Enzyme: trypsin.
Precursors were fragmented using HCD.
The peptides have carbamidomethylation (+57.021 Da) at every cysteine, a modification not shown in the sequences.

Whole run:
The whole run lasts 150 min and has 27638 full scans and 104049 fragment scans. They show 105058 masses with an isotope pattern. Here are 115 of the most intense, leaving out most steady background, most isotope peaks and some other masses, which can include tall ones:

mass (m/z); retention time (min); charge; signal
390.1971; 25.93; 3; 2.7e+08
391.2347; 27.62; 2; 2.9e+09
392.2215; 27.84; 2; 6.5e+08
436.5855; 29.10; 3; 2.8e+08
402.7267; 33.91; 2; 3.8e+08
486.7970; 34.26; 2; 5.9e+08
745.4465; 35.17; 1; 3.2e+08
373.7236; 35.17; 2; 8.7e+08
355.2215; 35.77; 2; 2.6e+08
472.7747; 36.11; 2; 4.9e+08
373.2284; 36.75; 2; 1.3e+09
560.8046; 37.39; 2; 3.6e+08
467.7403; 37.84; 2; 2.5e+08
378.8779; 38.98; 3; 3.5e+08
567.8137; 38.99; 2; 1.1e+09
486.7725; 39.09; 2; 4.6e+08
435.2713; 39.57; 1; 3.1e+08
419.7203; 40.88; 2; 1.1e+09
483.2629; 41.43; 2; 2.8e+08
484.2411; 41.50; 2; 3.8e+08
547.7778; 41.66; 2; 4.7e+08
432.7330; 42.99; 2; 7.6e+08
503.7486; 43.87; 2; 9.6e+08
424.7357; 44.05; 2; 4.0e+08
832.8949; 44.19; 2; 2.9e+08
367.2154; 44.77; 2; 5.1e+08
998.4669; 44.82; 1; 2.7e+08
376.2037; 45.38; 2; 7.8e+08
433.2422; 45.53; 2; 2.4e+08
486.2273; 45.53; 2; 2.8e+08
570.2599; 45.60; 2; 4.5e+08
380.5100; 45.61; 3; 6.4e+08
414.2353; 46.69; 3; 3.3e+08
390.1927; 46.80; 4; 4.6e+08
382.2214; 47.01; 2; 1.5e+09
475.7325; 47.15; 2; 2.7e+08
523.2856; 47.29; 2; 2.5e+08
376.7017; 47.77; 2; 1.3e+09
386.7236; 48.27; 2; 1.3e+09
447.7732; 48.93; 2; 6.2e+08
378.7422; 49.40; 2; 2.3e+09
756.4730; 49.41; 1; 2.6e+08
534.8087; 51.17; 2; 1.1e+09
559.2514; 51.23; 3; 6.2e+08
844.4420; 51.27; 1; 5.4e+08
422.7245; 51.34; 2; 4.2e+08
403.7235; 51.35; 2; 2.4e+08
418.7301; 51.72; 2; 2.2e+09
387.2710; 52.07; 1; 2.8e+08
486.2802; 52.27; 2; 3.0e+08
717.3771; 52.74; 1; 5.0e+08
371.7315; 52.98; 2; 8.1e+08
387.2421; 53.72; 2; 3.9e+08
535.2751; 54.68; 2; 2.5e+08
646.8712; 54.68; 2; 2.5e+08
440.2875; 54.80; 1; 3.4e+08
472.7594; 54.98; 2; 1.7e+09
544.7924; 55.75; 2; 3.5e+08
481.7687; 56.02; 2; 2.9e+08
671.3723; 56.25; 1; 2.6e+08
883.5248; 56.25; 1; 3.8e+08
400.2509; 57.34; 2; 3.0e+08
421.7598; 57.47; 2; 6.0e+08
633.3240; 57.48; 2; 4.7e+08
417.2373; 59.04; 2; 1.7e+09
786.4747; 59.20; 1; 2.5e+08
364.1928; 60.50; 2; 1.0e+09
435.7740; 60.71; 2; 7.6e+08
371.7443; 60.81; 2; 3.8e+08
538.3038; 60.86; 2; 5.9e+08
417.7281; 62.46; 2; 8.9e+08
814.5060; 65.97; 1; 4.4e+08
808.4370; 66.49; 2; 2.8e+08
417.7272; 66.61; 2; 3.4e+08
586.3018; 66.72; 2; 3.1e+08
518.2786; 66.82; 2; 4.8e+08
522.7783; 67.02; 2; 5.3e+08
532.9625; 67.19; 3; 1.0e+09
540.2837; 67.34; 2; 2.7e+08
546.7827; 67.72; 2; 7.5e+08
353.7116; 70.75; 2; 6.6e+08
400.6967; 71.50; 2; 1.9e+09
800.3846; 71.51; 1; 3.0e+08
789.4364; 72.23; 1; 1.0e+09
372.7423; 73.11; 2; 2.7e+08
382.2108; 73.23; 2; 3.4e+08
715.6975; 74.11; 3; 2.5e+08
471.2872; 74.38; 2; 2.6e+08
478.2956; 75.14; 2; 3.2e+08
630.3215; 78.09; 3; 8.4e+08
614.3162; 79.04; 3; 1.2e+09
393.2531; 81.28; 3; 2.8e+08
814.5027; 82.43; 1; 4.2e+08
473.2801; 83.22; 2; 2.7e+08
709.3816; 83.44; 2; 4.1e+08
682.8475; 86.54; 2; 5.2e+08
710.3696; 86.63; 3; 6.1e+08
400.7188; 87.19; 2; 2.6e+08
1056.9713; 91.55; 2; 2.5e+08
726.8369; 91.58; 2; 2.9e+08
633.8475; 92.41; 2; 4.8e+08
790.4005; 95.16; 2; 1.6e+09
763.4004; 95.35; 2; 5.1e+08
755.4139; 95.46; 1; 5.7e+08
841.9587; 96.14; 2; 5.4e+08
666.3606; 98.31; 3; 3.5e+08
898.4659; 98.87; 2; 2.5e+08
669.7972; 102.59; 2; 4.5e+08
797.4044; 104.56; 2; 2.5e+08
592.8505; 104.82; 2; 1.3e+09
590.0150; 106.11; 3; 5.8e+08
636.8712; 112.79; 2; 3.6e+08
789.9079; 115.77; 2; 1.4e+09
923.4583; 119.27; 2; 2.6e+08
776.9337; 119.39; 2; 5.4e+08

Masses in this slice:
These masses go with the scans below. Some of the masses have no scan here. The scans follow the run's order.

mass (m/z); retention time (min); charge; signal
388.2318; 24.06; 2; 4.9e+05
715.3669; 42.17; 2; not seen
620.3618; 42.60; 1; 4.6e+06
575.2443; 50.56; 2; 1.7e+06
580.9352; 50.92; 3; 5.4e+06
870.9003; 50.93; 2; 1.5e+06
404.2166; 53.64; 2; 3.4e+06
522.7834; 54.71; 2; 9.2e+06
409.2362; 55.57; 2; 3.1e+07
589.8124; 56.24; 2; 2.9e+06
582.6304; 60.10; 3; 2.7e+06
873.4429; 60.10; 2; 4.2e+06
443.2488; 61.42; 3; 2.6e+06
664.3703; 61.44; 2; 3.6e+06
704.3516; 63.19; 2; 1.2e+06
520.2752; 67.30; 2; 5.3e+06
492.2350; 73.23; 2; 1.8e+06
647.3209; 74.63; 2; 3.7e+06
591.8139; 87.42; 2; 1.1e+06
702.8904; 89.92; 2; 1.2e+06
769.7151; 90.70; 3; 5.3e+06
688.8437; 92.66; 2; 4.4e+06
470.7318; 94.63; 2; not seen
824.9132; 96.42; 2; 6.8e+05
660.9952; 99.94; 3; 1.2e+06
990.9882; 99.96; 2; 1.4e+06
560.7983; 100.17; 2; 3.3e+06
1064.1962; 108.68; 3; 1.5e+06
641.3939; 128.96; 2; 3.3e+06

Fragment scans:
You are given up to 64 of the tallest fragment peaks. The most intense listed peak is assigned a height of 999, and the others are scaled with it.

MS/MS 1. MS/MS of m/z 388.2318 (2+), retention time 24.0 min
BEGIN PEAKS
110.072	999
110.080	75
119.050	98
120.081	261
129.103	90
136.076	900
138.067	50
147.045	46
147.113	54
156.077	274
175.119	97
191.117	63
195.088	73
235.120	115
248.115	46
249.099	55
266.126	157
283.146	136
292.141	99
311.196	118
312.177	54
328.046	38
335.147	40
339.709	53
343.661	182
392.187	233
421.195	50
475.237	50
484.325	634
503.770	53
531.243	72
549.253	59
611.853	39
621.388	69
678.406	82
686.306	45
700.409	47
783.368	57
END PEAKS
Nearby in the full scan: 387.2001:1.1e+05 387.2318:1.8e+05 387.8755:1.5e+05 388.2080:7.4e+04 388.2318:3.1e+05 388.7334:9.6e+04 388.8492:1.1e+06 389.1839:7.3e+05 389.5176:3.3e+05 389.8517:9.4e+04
Peak annotations:
  175.119 y1 +R
  484.325 y4 +PVL
  621.388 y5 +H
  311.196 y5++
  678.406 y6 +G
  339.709 y6++
  292.141 b3 +PGH
  110.072 H immonium
Match: PGHPVLR [95%]

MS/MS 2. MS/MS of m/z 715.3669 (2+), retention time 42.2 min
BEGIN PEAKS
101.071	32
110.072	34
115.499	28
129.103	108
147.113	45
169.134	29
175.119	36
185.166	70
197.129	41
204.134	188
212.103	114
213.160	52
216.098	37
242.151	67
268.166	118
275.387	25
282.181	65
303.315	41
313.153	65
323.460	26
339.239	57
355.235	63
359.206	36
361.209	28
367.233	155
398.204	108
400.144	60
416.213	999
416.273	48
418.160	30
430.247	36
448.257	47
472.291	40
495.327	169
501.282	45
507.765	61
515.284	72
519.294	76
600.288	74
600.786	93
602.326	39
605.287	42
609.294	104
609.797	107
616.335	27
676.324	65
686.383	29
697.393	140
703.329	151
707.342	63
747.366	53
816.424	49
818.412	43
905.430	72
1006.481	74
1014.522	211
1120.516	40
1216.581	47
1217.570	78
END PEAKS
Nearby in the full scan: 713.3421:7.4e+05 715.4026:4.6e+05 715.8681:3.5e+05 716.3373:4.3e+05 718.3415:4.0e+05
Peak annotations:
  147.113 y1 +K
  605.287 y5
  676.324 y6 +A
  747.366 y7 +A
  818.412 y8 +A
  905.430 y9 +S
  1006.481 y10 +T
  1120.516 y11 +N
  1217.570 y12 +P
  609.294 y12++
  213.160 b2 +VL
  129.103 y1-H2O
  600.288 y12-H2O++
  600.786 y12-NH3++
  185.166 a2
  101.071 Q immonium
  609.797 y12++ iso1
Match: VLPNTSAAASQQDK [99%]

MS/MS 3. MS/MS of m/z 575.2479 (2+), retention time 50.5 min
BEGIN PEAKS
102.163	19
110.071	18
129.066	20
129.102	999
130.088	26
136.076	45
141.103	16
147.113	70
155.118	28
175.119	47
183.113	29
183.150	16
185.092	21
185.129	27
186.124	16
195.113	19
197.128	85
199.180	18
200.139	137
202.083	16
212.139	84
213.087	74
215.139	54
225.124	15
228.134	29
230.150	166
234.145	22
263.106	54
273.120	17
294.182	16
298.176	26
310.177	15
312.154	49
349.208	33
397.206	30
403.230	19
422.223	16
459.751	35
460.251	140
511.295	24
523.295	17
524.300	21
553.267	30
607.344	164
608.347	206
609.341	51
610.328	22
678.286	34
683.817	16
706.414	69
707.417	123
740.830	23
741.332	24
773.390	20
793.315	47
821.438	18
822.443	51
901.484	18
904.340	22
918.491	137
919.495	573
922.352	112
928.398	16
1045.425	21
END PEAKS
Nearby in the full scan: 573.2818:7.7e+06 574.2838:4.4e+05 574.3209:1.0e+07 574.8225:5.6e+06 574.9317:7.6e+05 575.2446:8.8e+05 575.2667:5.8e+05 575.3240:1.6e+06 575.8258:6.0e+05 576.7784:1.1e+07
Peak annotations:
  175.119 y1 +R
  403.230 y3 +LD
  678.286 y5 +CD
  793.315 y6 +D
  922.352 y7 +E
  228.134 b2 +NI
  273.120 y2-NH3
  904.340 y7-H2O
  200.139 a2
Match: NIEDCDLDR [80%]; or anything else [20%]

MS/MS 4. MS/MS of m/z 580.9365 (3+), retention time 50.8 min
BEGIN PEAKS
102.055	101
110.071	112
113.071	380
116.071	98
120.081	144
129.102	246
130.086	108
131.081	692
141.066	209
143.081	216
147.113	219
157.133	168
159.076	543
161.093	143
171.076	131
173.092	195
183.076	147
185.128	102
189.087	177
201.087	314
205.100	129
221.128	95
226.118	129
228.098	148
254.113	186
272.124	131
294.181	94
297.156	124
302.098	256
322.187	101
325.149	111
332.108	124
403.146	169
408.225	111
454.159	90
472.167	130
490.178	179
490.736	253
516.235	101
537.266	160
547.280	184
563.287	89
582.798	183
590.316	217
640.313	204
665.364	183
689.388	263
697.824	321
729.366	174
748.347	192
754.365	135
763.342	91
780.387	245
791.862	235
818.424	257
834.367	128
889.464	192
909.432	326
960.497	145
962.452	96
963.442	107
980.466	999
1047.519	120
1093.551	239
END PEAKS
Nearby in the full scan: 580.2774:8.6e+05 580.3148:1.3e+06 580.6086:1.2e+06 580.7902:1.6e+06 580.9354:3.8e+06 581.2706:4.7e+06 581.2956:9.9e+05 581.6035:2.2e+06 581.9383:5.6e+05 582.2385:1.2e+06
Peak annotations:
  147.113 y1 +K
  294.181 y2 +F
  408.225 y3 +N
  537.266 y4 +E
  665.364 y5 +K
  780.387 y6 +D
  909.432 y7 +E
  980.466 y8 +A
  490.736 y8++
  1093.551 y9 +I
  547.280 y9++
  582.798 y10++ +A
  640.313 y11++ +D
  697.824 y12++ +D
  748.347 y13++ +T
  791.862 y14++ +S
  159.076 b2 +GT
  129.102 y1-H2O
  130.086 y1-NH3
  962.452 y8-H2O
  963.442 y8-NH3
  141.066 b2-H2O
  228.098 b3-H2O
  131.081 a2
  157.133 internal AI-CO
  161.093 internal TS-CO
  171.076 internal TS-H2O
  185.128 internal AI
  189.087 internal TS
  302.098 internal DDA
  332.108 internal TDD
  403.146 internal TDDA
  102.055 E immonium
  120.081 F immonium
Match: GTSTDDAIAEDKENFK [99%]
Apparently also in the isolation window: EAAAEVTNLDK (2+), giving b2 201.087, b3 272.124, y5 590.316, y7 818.424, y8 889.464, y9 960.497

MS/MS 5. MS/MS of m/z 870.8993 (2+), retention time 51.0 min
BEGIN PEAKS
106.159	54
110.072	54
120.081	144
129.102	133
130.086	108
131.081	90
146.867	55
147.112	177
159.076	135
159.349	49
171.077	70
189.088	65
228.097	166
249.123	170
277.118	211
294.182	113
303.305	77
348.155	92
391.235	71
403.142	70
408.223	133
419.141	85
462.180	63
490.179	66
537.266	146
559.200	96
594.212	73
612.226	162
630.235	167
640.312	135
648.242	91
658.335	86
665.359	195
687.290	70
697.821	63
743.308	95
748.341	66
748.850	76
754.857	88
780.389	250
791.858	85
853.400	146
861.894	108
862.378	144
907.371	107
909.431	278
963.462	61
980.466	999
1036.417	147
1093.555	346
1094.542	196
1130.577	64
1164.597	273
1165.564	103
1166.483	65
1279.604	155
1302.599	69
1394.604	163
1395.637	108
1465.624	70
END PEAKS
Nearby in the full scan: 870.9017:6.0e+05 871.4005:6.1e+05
Same neutral mass as scan 4, at another charge and at about the same time. Shared peaks include scan 4's y6, y7, y8, y9, y11++, y12++, y13++ and y14++.
Peak annotations:
  147.112 y1 +K
  294.182 y2 +F
  408.223 y3 +N
  537.266 y4 +E
  665.359 y5 +K
  780.389 y6 +D
  909.431 y7 +E
  980.466 y8 +A
  1093.555 y9 +I
  1164.597 y10 +A
  1279.604 y11 +D
  640.312 y11++
  697.821 y12++ +D
  748.341 y13++ +T
  791.858 y14++ +S
  159.076 b2 +GT
  462.180 b5 +STD
  648.242 b7 +DA
  129.102 y1-H2O
  130.086 y1-NH3
  228.097 b3-H2O
  559.200 b6-H2O
  630.235 b7-H2O
  743.308 b8-H2O
  131.081 a2
  861.894 precursor-H2O++
  862.378 precursor-NH3++
  171.077 internal TS-H2O
  189.088 internal TS
  403.142 internal TDDA
  419.141 internal STDD
  120.081 F immonium
  748.850 y13++ iso1
Match: GTSTDDAIAEDKENFK [99%]

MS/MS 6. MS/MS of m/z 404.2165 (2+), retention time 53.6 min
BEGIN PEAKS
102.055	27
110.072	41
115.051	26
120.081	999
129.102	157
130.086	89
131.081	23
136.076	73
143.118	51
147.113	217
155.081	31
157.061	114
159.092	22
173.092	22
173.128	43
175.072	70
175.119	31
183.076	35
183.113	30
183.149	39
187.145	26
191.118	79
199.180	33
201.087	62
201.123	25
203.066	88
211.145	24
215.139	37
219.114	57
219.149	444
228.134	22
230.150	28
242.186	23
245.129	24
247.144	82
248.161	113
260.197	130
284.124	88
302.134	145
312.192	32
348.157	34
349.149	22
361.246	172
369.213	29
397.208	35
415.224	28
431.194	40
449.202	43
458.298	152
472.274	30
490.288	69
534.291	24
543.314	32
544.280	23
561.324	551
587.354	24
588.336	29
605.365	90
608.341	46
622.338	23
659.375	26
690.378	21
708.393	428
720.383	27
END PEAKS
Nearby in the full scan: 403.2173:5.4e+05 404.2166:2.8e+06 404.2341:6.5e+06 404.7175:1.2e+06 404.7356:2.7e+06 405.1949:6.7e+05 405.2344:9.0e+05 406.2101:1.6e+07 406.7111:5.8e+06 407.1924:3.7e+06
Peak annotations:
  147.113 y1 +K
  248.161 y2 +T
  361.246 y3 +I
  458.298 y4 +P
  605.365 y5 +F
  203.066 b2 +SD
  129.102 y1-H2O
  130.086 y1-NH3
  230.150 y2-H2O
  587.354 y5-H2O
  588.336 y5-NH3
  175.072 a2
  312.192 internal PIT
  120.081 F immonium
Match: SDFPITK [99%]

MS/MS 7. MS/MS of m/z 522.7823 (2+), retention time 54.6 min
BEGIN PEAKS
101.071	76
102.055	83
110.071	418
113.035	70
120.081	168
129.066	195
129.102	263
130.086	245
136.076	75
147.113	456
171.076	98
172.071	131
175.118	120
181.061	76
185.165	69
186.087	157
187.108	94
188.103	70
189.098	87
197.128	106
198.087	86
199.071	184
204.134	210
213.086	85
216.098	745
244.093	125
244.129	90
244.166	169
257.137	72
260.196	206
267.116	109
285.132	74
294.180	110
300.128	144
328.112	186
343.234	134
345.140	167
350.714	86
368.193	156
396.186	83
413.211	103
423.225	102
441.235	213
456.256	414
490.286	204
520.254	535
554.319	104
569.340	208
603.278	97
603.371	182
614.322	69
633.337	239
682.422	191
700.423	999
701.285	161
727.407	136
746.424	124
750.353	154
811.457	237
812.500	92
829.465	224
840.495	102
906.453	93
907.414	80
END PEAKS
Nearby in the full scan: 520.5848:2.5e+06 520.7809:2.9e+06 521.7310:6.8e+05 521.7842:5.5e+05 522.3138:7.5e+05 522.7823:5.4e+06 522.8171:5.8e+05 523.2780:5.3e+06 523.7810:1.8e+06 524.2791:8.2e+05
Peak annotations:
  147.113 y1 +K
  260.196 y2 +I
  490.286 y4 +TE
  603.371 y5 +L
  700.423 y6 +P
  350.714 y6++
  829.465 y7 +E
  216.098 b2 +TN
  345.140 b3 +E
  129.102 y1-H2O
  130.086 y1-NH3
  811.457 y7-H2O
  198.087 b2-H2O
  199.071 b2-NH3
  328.112 b3-NH3
  188.103 a2
  441.235 internal EPLT
  554.319 internal PLTEI
  102.055 E immonium
Match: TNEPLTEIK [99%]

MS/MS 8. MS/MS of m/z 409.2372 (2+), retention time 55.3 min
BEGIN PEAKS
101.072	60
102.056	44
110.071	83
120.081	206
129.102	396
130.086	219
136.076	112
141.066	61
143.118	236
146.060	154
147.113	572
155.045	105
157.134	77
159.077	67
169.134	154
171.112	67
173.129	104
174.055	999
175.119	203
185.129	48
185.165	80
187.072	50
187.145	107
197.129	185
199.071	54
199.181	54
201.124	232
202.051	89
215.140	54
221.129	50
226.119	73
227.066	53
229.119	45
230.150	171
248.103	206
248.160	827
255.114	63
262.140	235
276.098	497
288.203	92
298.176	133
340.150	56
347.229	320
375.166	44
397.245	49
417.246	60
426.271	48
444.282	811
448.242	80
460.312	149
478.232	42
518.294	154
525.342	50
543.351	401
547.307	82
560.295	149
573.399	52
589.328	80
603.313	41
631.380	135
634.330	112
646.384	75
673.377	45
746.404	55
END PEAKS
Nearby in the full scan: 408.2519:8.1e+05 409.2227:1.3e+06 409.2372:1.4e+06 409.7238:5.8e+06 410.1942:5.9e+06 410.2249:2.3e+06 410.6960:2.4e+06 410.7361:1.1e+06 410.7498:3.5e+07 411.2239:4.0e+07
Peak annotations:
  147.113 y1 +K
  248.160 y2 +T
  347.229 y3 +V
  460.312 y4 +L
  573.399 y5 +L
  129.102 y1-H2O
  130.086 y1-NH3
  230.150 y2-H2O
  227.066 b2-H2O
  340.150 b3-H2O
  102.056 a1
Match: EDLLVTK [98%]

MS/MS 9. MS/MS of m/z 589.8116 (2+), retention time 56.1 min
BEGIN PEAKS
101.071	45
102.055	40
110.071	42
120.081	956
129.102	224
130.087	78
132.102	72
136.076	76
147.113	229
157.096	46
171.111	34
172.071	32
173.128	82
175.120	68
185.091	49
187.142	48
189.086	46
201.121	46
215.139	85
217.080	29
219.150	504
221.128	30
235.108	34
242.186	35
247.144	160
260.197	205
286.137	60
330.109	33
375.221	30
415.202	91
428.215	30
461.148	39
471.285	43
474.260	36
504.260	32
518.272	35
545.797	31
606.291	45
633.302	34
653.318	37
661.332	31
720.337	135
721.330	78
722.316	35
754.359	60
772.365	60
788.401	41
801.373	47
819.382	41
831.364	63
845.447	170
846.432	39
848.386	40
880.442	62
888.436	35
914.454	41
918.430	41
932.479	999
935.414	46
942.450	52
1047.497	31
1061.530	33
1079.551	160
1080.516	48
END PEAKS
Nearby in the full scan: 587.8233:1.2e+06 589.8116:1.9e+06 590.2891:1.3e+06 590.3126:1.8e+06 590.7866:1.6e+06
Peak annotations:
  132.102 y1 +I
  845.447 y8
  932.479 y9 +S
  1079.551 y10 +F
  247.144 b2 +VF
  201.121 y2-H2O
  1061.530 y10-H2O
  219.150 a2
  172.071 internal GN
  189.086 internal TS
  235.108 internal FS
  415.202 internal SGNR
  120.081 F immonium
Match: VFSGNRPTTSI [99%]

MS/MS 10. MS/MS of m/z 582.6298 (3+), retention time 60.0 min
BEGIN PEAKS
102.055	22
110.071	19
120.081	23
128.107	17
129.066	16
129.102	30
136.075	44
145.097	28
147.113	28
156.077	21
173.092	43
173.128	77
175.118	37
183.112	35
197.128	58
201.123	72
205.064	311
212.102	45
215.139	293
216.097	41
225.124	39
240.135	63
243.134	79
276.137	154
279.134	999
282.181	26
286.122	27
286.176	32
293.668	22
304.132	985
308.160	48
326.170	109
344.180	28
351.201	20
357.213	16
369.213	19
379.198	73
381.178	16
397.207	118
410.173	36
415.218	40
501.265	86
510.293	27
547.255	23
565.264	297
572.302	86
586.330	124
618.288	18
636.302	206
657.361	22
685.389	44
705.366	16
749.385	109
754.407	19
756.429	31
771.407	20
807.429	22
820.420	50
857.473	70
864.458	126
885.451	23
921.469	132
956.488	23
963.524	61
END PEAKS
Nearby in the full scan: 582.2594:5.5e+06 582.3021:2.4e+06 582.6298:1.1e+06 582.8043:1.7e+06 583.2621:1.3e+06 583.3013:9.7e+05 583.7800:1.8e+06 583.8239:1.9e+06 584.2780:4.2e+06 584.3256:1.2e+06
Peak annotations:
  175.118 y1 +R
  586.330 y5
  293.668 y5++
  657.361 y6 +A
  771.407 y7 +N
  885.451 y8 +N
  956.488 y9 +A
  216.097 b2 +SQ
Match: SQSLTSSVANNAPQSVR [90%]

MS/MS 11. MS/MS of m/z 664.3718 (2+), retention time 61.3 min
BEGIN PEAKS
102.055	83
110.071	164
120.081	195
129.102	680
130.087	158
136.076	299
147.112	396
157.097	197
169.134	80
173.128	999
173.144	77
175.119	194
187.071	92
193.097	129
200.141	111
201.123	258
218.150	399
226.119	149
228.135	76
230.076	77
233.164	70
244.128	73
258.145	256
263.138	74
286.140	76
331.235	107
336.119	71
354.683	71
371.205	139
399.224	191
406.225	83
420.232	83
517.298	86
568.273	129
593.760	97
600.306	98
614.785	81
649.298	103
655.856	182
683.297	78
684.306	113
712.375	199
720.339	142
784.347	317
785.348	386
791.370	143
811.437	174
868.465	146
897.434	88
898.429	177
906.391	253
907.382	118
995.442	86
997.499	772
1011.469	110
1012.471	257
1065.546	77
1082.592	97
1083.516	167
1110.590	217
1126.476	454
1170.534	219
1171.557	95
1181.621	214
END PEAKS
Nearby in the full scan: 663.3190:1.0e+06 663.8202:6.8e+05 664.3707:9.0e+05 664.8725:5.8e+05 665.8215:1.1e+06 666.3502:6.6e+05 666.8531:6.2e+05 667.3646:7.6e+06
Peak annotations:
  147.112 y1 +K
  218.150 y2 +A
  331.235 y3 +I
  517.298 y5 +GE
  371.205 b3 +RVD
  712.375 b6 +LNN
  811.437 b7 +V
  406.225 b7++
  868.465 b8 +G
  997.499 b9 +E
  1110.590 b10 +I
  1181.621 b11 +A
  129.102 y1-H2O
  130.087 y1-NH3
  200.141 y2-H2O
  201.123 y2-NH3
  1082.592 a10
  655.856 precursor-NH3++
  286.140 internal VGE
  399.224 internal VGEI
  102.055 E immonium
Match: RVDLNNVGEIAK [95%]
Apparently also in the isolation window: GVSANLTDTYER (2+), giving b2 157.097, y1 175.119, b3 244.128, y4 568.273, y5 683.297, y6 784.347, y7 897.434, y8 1011.469

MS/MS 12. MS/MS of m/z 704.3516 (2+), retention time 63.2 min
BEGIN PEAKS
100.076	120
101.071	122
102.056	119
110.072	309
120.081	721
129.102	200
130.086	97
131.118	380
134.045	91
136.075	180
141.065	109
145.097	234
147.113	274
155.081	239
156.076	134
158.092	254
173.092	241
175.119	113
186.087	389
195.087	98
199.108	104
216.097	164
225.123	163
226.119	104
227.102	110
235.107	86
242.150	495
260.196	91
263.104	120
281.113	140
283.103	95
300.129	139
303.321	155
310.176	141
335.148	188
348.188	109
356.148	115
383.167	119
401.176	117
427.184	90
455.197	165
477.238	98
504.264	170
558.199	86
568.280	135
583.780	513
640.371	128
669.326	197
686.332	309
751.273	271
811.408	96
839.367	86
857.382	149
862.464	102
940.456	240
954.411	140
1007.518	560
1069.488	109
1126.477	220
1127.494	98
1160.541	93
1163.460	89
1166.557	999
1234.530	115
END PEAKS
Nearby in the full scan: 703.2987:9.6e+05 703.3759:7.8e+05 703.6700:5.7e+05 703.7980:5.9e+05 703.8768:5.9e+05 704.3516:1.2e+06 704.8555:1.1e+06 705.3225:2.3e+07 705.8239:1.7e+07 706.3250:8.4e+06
Peak annotations:
  147.113 y1 +K
  310.176 y2 +Y
  811.408 y7
  940.456 y8 +E
  1069.488 y9 +E
  1166.557 y10 +P
  583.780 y10++
  242.150 b2 +IQ
  129.102 y1-H2O
  130.086 y1-NH3
  225.123 b2-NH3
  558.199 internal PEESD
  101.071 Q immonium
  102.056 E immonium
  136.075 Y immonium
Match: IQPEESDSIVYK [90%]

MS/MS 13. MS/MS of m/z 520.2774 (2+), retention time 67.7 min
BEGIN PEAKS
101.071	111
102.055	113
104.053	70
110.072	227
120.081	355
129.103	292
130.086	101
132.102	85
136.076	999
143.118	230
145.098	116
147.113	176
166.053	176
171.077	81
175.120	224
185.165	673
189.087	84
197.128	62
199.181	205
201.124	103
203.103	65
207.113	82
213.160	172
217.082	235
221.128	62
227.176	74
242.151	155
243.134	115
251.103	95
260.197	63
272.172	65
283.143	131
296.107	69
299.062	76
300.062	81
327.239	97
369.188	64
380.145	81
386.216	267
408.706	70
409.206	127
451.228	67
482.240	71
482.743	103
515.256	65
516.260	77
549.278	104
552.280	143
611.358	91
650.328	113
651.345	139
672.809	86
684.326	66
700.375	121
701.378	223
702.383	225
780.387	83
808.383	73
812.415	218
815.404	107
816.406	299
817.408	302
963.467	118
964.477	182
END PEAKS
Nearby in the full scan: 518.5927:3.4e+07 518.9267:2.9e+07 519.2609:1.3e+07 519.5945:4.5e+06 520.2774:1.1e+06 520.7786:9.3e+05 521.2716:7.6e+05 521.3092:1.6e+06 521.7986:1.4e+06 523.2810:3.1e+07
Peak annotations:
  132.102 y1 +L
  552.280 b5
  651.345 b6 +V
  780.387 b7 +E
  242.151 y2-H2O
  243.134 y2-NH3
  145.098 a2
  101.071 Q immonium
  102.055 E immonium
  110.072 H immonium
Match: TAEHLVEQL [75%]; or anything else [25%]

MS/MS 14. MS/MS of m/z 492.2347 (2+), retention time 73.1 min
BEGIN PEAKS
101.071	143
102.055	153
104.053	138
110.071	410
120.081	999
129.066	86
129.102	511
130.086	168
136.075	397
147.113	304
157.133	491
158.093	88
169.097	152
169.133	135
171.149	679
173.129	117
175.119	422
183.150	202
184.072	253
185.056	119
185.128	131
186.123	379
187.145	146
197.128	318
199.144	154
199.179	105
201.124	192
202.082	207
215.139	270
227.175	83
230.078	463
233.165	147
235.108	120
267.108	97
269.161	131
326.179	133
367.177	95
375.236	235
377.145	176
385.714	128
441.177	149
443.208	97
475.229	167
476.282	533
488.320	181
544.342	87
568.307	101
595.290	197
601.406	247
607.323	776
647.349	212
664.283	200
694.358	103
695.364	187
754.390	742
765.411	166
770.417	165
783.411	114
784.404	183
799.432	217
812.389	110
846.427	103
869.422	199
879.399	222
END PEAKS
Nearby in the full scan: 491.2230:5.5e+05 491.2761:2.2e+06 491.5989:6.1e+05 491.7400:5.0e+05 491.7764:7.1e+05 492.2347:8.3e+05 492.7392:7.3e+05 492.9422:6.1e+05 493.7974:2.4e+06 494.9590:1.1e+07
Peak annotations:
  175.119 y1 +R
  375.236 y3 +SL
  476.282 y4 +T
  607.323 y5 +M
  754.390 y6 +F
  869.422 y7 +D
  230.078 b2 +ND
  377.145 b3 +F
  158.093 y1-NH3
  202.082 a2
  104.053 M immonium
  120.081 F immonium
Match: NDFMTSLR [99%]

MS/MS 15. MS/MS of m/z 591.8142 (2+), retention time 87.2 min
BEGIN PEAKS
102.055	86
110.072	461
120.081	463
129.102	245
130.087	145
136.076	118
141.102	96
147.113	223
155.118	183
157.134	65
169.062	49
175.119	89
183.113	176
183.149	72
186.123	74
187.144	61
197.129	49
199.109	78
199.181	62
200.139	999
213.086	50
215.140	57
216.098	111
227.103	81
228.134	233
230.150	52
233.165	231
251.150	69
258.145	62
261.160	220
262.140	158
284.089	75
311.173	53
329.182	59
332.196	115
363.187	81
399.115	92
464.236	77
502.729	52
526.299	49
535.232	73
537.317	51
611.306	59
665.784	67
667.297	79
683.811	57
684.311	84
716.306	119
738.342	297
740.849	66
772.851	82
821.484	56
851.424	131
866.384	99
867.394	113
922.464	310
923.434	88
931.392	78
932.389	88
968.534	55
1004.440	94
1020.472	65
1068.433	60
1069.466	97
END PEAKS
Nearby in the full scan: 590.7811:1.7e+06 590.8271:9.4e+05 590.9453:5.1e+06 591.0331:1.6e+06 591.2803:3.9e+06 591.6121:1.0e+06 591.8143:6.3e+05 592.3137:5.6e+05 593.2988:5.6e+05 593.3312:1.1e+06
Peak annotations:
  175.119 y1 +R
  738.342 y6
  851.424 y7 +I
  922.464 y8 +A
  261.160 b2 +LF
  332.196 b3 +A
  233.165 a2
  102.055 E immonium
  120.081 F immonium
  136.076 Y immonium
Match: LFAIAEEAYR [99%]

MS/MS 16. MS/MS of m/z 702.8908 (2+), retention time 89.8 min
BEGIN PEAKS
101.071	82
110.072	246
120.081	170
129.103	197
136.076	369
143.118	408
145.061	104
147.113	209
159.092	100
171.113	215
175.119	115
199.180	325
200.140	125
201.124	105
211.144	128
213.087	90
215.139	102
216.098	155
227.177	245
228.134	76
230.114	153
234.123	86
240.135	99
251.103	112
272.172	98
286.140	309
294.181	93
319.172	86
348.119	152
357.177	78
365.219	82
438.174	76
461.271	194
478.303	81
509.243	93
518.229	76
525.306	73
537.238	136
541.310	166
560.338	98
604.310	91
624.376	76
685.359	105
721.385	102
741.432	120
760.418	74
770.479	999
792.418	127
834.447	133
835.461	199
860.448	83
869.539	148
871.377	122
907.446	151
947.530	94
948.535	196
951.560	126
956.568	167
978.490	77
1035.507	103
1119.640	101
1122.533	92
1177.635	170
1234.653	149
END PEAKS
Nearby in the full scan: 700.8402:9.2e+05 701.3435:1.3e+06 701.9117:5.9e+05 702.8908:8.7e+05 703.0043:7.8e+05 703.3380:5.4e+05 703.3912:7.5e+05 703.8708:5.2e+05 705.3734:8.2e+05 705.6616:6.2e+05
Peak annotations:
  147.113 y1 +K
  461.271 y4 +TNV
  560.338 y5 +V
  770.479 y7 +PL
  869.539 y8 +V
  956.568 y9 +S
  1119.640 y10 +Y
  1234.653 y11 +D
  171.113 b2 +AV
  286.140 b3 +D
  129.103 y1-H2O
  518.229 b5-H2O
  143.118 a2
  525.306 internal PLVTN
  136.076 Y immonium
Match: AVDYSVPLVTNVK [99%]

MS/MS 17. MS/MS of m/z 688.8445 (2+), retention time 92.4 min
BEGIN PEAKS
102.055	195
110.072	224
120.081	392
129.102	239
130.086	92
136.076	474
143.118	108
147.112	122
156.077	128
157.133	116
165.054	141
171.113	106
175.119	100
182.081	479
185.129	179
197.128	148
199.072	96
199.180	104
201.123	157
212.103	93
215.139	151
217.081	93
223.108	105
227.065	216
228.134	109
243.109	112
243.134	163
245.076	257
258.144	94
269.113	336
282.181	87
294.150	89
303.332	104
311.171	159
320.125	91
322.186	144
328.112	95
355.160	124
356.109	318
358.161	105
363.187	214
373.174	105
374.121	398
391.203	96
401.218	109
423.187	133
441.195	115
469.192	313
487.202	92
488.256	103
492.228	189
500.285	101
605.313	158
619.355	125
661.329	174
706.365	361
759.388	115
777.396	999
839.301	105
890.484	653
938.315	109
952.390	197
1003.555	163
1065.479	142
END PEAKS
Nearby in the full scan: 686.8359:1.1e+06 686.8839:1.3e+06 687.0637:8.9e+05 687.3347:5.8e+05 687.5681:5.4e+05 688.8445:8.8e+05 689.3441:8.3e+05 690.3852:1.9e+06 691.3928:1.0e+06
Peak annotations:
  147.112 y1 +K
  363.187 y3 +TD
  492.228 y4 +E
  605.313 y5 +I
  706.365 y6 +T
  777.396 y7 +A
  890.484 y8 +L
  245.076 b2 +ED
  374.121 b3 +E
  487.202 b4 +L
  129.102 y1-H2O
  130.086 y1-NH3
  759.388 y7-H2O
  227.065 b2-H2O
  356.109 b3-H2O
  469.192 b4-H2O
  102.055 a1
  217.081 a2
  157.133 internal LA-CO
  185.129 internal LA
  197.128 internal TI-H2O
  215.139 internal TI
  243.134 internal EL
  358.161 internal DEL
Match: EDELLATIETDK [99%]

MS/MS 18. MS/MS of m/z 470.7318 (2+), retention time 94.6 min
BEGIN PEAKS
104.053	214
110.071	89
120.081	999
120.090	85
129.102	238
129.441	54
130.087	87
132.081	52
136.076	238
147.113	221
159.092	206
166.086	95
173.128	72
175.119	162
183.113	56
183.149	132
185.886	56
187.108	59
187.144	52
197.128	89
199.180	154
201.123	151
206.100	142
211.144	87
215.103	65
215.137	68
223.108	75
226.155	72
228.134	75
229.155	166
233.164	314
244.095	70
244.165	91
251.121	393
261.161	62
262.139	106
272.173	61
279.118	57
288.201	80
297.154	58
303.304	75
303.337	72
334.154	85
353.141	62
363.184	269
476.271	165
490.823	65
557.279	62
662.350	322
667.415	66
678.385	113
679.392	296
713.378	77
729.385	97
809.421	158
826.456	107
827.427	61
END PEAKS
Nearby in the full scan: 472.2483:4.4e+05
Peak annotations:
  147.113 y1 +K
  262.139 y2 +D
  363.184 y3 +T
  476.271 y4 +L
  662.350 y5 +W
  809.421 y6 +F
  279.118 b2 +MF
  129.102 y1-H2O
  130.087 y1-NH3
  251.121 a2
  187.144 internal LT-CO
  197.128 internal LT-H2O
  215.137 internal LT
  334.154 internal FW
  104.053 M immonium
  120.081 F immonium
  159.092 W immonium
Match: MFWLTDK [99%]

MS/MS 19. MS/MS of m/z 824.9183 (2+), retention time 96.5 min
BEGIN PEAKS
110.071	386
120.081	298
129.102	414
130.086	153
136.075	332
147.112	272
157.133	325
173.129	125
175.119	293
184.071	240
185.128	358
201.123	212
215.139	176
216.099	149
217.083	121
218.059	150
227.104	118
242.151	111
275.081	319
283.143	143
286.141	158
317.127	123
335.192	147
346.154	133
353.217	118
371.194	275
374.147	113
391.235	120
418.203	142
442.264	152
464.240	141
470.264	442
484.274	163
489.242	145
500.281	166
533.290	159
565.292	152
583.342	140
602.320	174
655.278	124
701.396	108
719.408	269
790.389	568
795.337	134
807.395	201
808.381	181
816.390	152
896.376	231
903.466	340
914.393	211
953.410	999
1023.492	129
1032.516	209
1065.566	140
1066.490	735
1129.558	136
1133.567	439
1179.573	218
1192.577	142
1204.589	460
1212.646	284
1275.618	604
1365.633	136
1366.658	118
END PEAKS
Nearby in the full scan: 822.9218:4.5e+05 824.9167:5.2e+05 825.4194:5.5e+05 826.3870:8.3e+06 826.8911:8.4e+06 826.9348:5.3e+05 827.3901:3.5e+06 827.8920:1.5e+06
Peak annotations:
  147.112 y1 +K
  335.192 y3 +ST
  464.240 y4 +E
  795.337 y7 +SED
  896.376 y8 +T
  953.410 y9 +G
  1066.490 y10 +I
  1179.573 y11 +I
  1365.633 y13 +DA
  185.128 b2 +AL
  470.264 b5 +VDA
  583.342 b6 +I
  129.102 y1-H2O
  130.086 y1-NH3
  157.133 a2
  442.264 a5
  816.390 precursor-NH3++
  286.141 internal VDA
Match: ALVDAIIGTSEDESTK [99%]

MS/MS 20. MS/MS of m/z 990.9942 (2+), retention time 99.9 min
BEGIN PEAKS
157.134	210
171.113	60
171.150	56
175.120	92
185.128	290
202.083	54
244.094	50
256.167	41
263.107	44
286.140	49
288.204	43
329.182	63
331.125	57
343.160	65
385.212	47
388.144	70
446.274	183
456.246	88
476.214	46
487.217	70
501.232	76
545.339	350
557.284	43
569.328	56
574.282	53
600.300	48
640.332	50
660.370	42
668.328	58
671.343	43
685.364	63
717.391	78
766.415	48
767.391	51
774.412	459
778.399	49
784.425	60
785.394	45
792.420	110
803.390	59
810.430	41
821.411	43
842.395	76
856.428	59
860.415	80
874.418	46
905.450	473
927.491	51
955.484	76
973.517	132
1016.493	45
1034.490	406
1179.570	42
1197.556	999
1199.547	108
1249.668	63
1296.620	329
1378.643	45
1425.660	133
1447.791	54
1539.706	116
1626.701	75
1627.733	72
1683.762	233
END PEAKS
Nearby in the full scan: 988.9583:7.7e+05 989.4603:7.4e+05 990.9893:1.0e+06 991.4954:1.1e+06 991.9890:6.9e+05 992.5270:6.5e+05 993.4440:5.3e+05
Peak annotations:
  175.120 y1 +R
  288.204 y2 +I
  446.274 y4 +GT
  545.339 y5 +V
  660.370 y6 +D
  717.391 y7 +G
  774.412 y8 +G
  905.450 y9 +M
  1034.490 y10 +E
  1197.556 y11 +Y
  1296.620 y12 +V
  1425.660 y13 +E
  1539.706 y14 +N
  1683.762 y16 +GS
  842.395 y16++
  955.484 y18++ +II
  185.128 b2 +AI
  685.364 b7
  784.425 b8 +V
  1016.493 y10-H2O
  1179.570 y11-H2O
  668.328 b7-NH3
  766.415 b8-H2O
  767.391 b8-NH3
  157.134 a2
  171.113 internal IG
  202.083 internal SN
  244.094 internal NE
  331.125 internal SNE
  343.160 internal NEV
  388.144 internal GSNE
Match: AIIGSNEVYEMGGDVGTIR [99%]

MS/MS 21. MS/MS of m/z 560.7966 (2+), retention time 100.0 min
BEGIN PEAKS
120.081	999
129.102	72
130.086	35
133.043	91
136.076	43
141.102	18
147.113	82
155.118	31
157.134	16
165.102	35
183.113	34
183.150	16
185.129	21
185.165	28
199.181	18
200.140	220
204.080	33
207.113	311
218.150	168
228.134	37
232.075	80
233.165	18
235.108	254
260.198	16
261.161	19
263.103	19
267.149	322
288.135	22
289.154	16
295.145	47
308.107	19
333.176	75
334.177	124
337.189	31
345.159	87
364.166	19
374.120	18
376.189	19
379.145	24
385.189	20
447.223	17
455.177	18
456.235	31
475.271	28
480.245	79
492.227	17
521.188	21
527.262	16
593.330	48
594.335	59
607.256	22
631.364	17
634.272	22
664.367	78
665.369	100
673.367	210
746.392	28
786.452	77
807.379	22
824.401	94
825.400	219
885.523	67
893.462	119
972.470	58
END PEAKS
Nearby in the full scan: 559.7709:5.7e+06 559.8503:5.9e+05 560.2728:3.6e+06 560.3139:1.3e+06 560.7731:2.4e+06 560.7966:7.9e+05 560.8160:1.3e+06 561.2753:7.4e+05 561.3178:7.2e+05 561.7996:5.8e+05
Peak annotations:
  147.113 y1 +K
  260.198 y2 +L
  631.364 y5 +EEL
  746.392 y6 +D
  893.462 y7 +F
  228.134 b2 +NI
  129.102 y1-H2O
  130.086 y1-NH3
  200.140 a2
  374.120 internal DEE
  376.189 internal IFD
  521.188 internal FDEE
  120.081 F immonium
Match: NIFDEELLK [99%]

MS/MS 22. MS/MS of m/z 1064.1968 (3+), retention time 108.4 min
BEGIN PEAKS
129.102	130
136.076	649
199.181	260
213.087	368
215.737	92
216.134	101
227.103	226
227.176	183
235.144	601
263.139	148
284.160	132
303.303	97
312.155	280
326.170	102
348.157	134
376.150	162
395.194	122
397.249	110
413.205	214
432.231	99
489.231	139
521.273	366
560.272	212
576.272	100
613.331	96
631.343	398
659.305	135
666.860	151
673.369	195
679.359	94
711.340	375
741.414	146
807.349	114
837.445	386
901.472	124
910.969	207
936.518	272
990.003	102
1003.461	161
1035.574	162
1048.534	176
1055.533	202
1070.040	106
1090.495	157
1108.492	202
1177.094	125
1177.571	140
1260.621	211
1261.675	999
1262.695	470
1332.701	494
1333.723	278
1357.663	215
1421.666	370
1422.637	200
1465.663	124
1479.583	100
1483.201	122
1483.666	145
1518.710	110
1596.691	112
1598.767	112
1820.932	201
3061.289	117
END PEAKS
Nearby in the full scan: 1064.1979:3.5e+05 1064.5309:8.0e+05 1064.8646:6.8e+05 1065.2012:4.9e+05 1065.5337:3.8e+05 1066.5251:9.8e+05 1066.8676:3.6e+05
Peak annotations:
  521.273 y4
  837.445 y7 +STK
  936.518 y8 +V
  1035.574 y9 +V
  1261.675 y11 +PE
  631.343 y11++
  1332.701 y12 +A
  666.860 y12++
  1820.932 y16
  910.969 y16++
  990.003 y18++ +GT
  1070.040 y19++ +C
  1177.094 y21++ +TL
  263.139 b2 +YV
  129.102 y1-H2O
  235.144 a2
  312.155 internal VPD
  326.170 internal PEV
  376.150 internal PDY
  413.205 internal PDVT
  489.231 internal PDYI
  560.272 internal PDYIA
  136.076 Y immonium
Match: YVPDVTYTLCGTPDYIAPEVVSTKPYNK [90%]

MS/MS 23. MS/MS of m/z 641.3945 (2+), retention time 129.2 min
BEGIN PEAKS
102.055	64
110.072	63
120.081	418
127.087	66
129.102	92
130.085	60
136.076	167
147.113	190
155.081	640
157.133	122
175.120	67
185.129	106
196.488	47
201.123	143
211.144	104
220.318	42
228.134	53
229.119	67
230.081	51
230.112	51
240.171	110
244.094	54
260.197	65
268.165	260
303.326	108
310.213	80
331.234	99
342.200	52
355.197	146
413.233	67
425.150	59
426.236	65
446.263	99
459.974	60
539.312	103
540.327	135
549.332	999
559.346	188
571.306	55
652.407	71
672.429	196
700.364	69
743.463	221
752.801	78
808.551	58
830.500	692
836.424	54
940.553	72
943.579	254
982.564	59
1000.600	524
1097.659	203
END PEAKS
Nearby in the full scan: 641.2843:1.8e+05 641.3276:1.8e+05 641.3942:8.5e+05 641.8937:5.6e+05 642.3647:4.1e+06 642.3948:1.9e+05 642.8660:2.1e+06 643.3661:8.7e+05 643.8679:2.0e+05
Peak annotations:
  147.113 y1 +K
  260.197 y2 +L
  331.234 y3 +A
  446.263 y4 +D
  559.346 y5 +I
  672.429 y6 +I
  743.463 y7 +A
  830.500 y8 +S
  943.579 y9 +L
  1000.600 y10 +G
  1097.659 y11 +P
  549.332 y11++
  185.129 b2 +LA
  539.312 b6
  129.102 y1-H2O
  130.085 y1-NH3
  540.327 y11-H2O++
  157.133 a2
  127.087 internal PG-CO
  155.081 internal PG
  201.123 internal LS
  229.119 internal ID
  268.165 internal PGL
  342.200 internal IID
  355.197 internal PGLS
  426.236 internal PGLSA
Match: LAPGLSAIIDALK [99%]

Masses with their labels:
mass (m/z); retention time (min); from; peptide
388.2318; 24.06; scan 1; PGHPVLR
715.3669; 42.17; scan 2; VLPNTSAAASQQDK
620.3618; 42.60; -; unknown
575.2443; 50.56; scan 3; NIEDCDLDR (uncertain)
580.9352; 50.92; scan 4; GTSTDDAIAEDKENFK
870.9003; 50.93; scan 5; GTSTDDAIAEDKENFK
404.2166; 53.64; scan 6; SDFPITK
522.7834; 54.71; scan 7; TNEPLTEIK
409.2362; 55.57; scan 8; EDLLVTK
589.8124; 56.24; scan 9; VFSGNRPTTSI
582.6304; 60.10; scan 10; SQSLTSSVANNAPQSVR
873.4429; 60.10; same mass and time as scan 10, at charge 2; SQSLTSSVANNAPQSVR
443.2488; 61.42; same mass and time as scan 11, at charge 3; RVDLNNVGEIAK
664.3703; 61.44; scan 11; RVDLNNVGEIAK
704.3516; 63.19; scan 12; IQPEESDSIVYK
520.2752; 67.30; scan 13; TAEHLVEQL (uncertain)
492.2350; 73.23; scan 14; NDFMTSLR
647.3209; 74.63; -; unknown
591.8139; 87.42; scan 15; LFAIAEEAYR
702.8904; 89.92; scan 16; AVDYSVPLVTNVK
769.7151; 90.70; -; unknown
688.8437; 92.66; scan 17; EDELLATIETDK
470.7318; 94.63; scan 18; MFWLTDK
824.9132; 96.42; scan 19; ALVDAIIGTSEDESTK
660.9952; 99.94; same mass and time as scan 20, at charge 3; AIIGSNEVYEMGGDVGTIR
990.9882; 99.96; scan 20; AIIGSNEVYEMGGDVGTIR
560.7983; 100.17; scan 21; NIFDEELLK
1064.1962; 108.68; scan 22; YVPDVTYTLCGTPDYIAPEVVSTKPYNK
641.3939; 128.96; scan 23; LAPGLSAIIDALK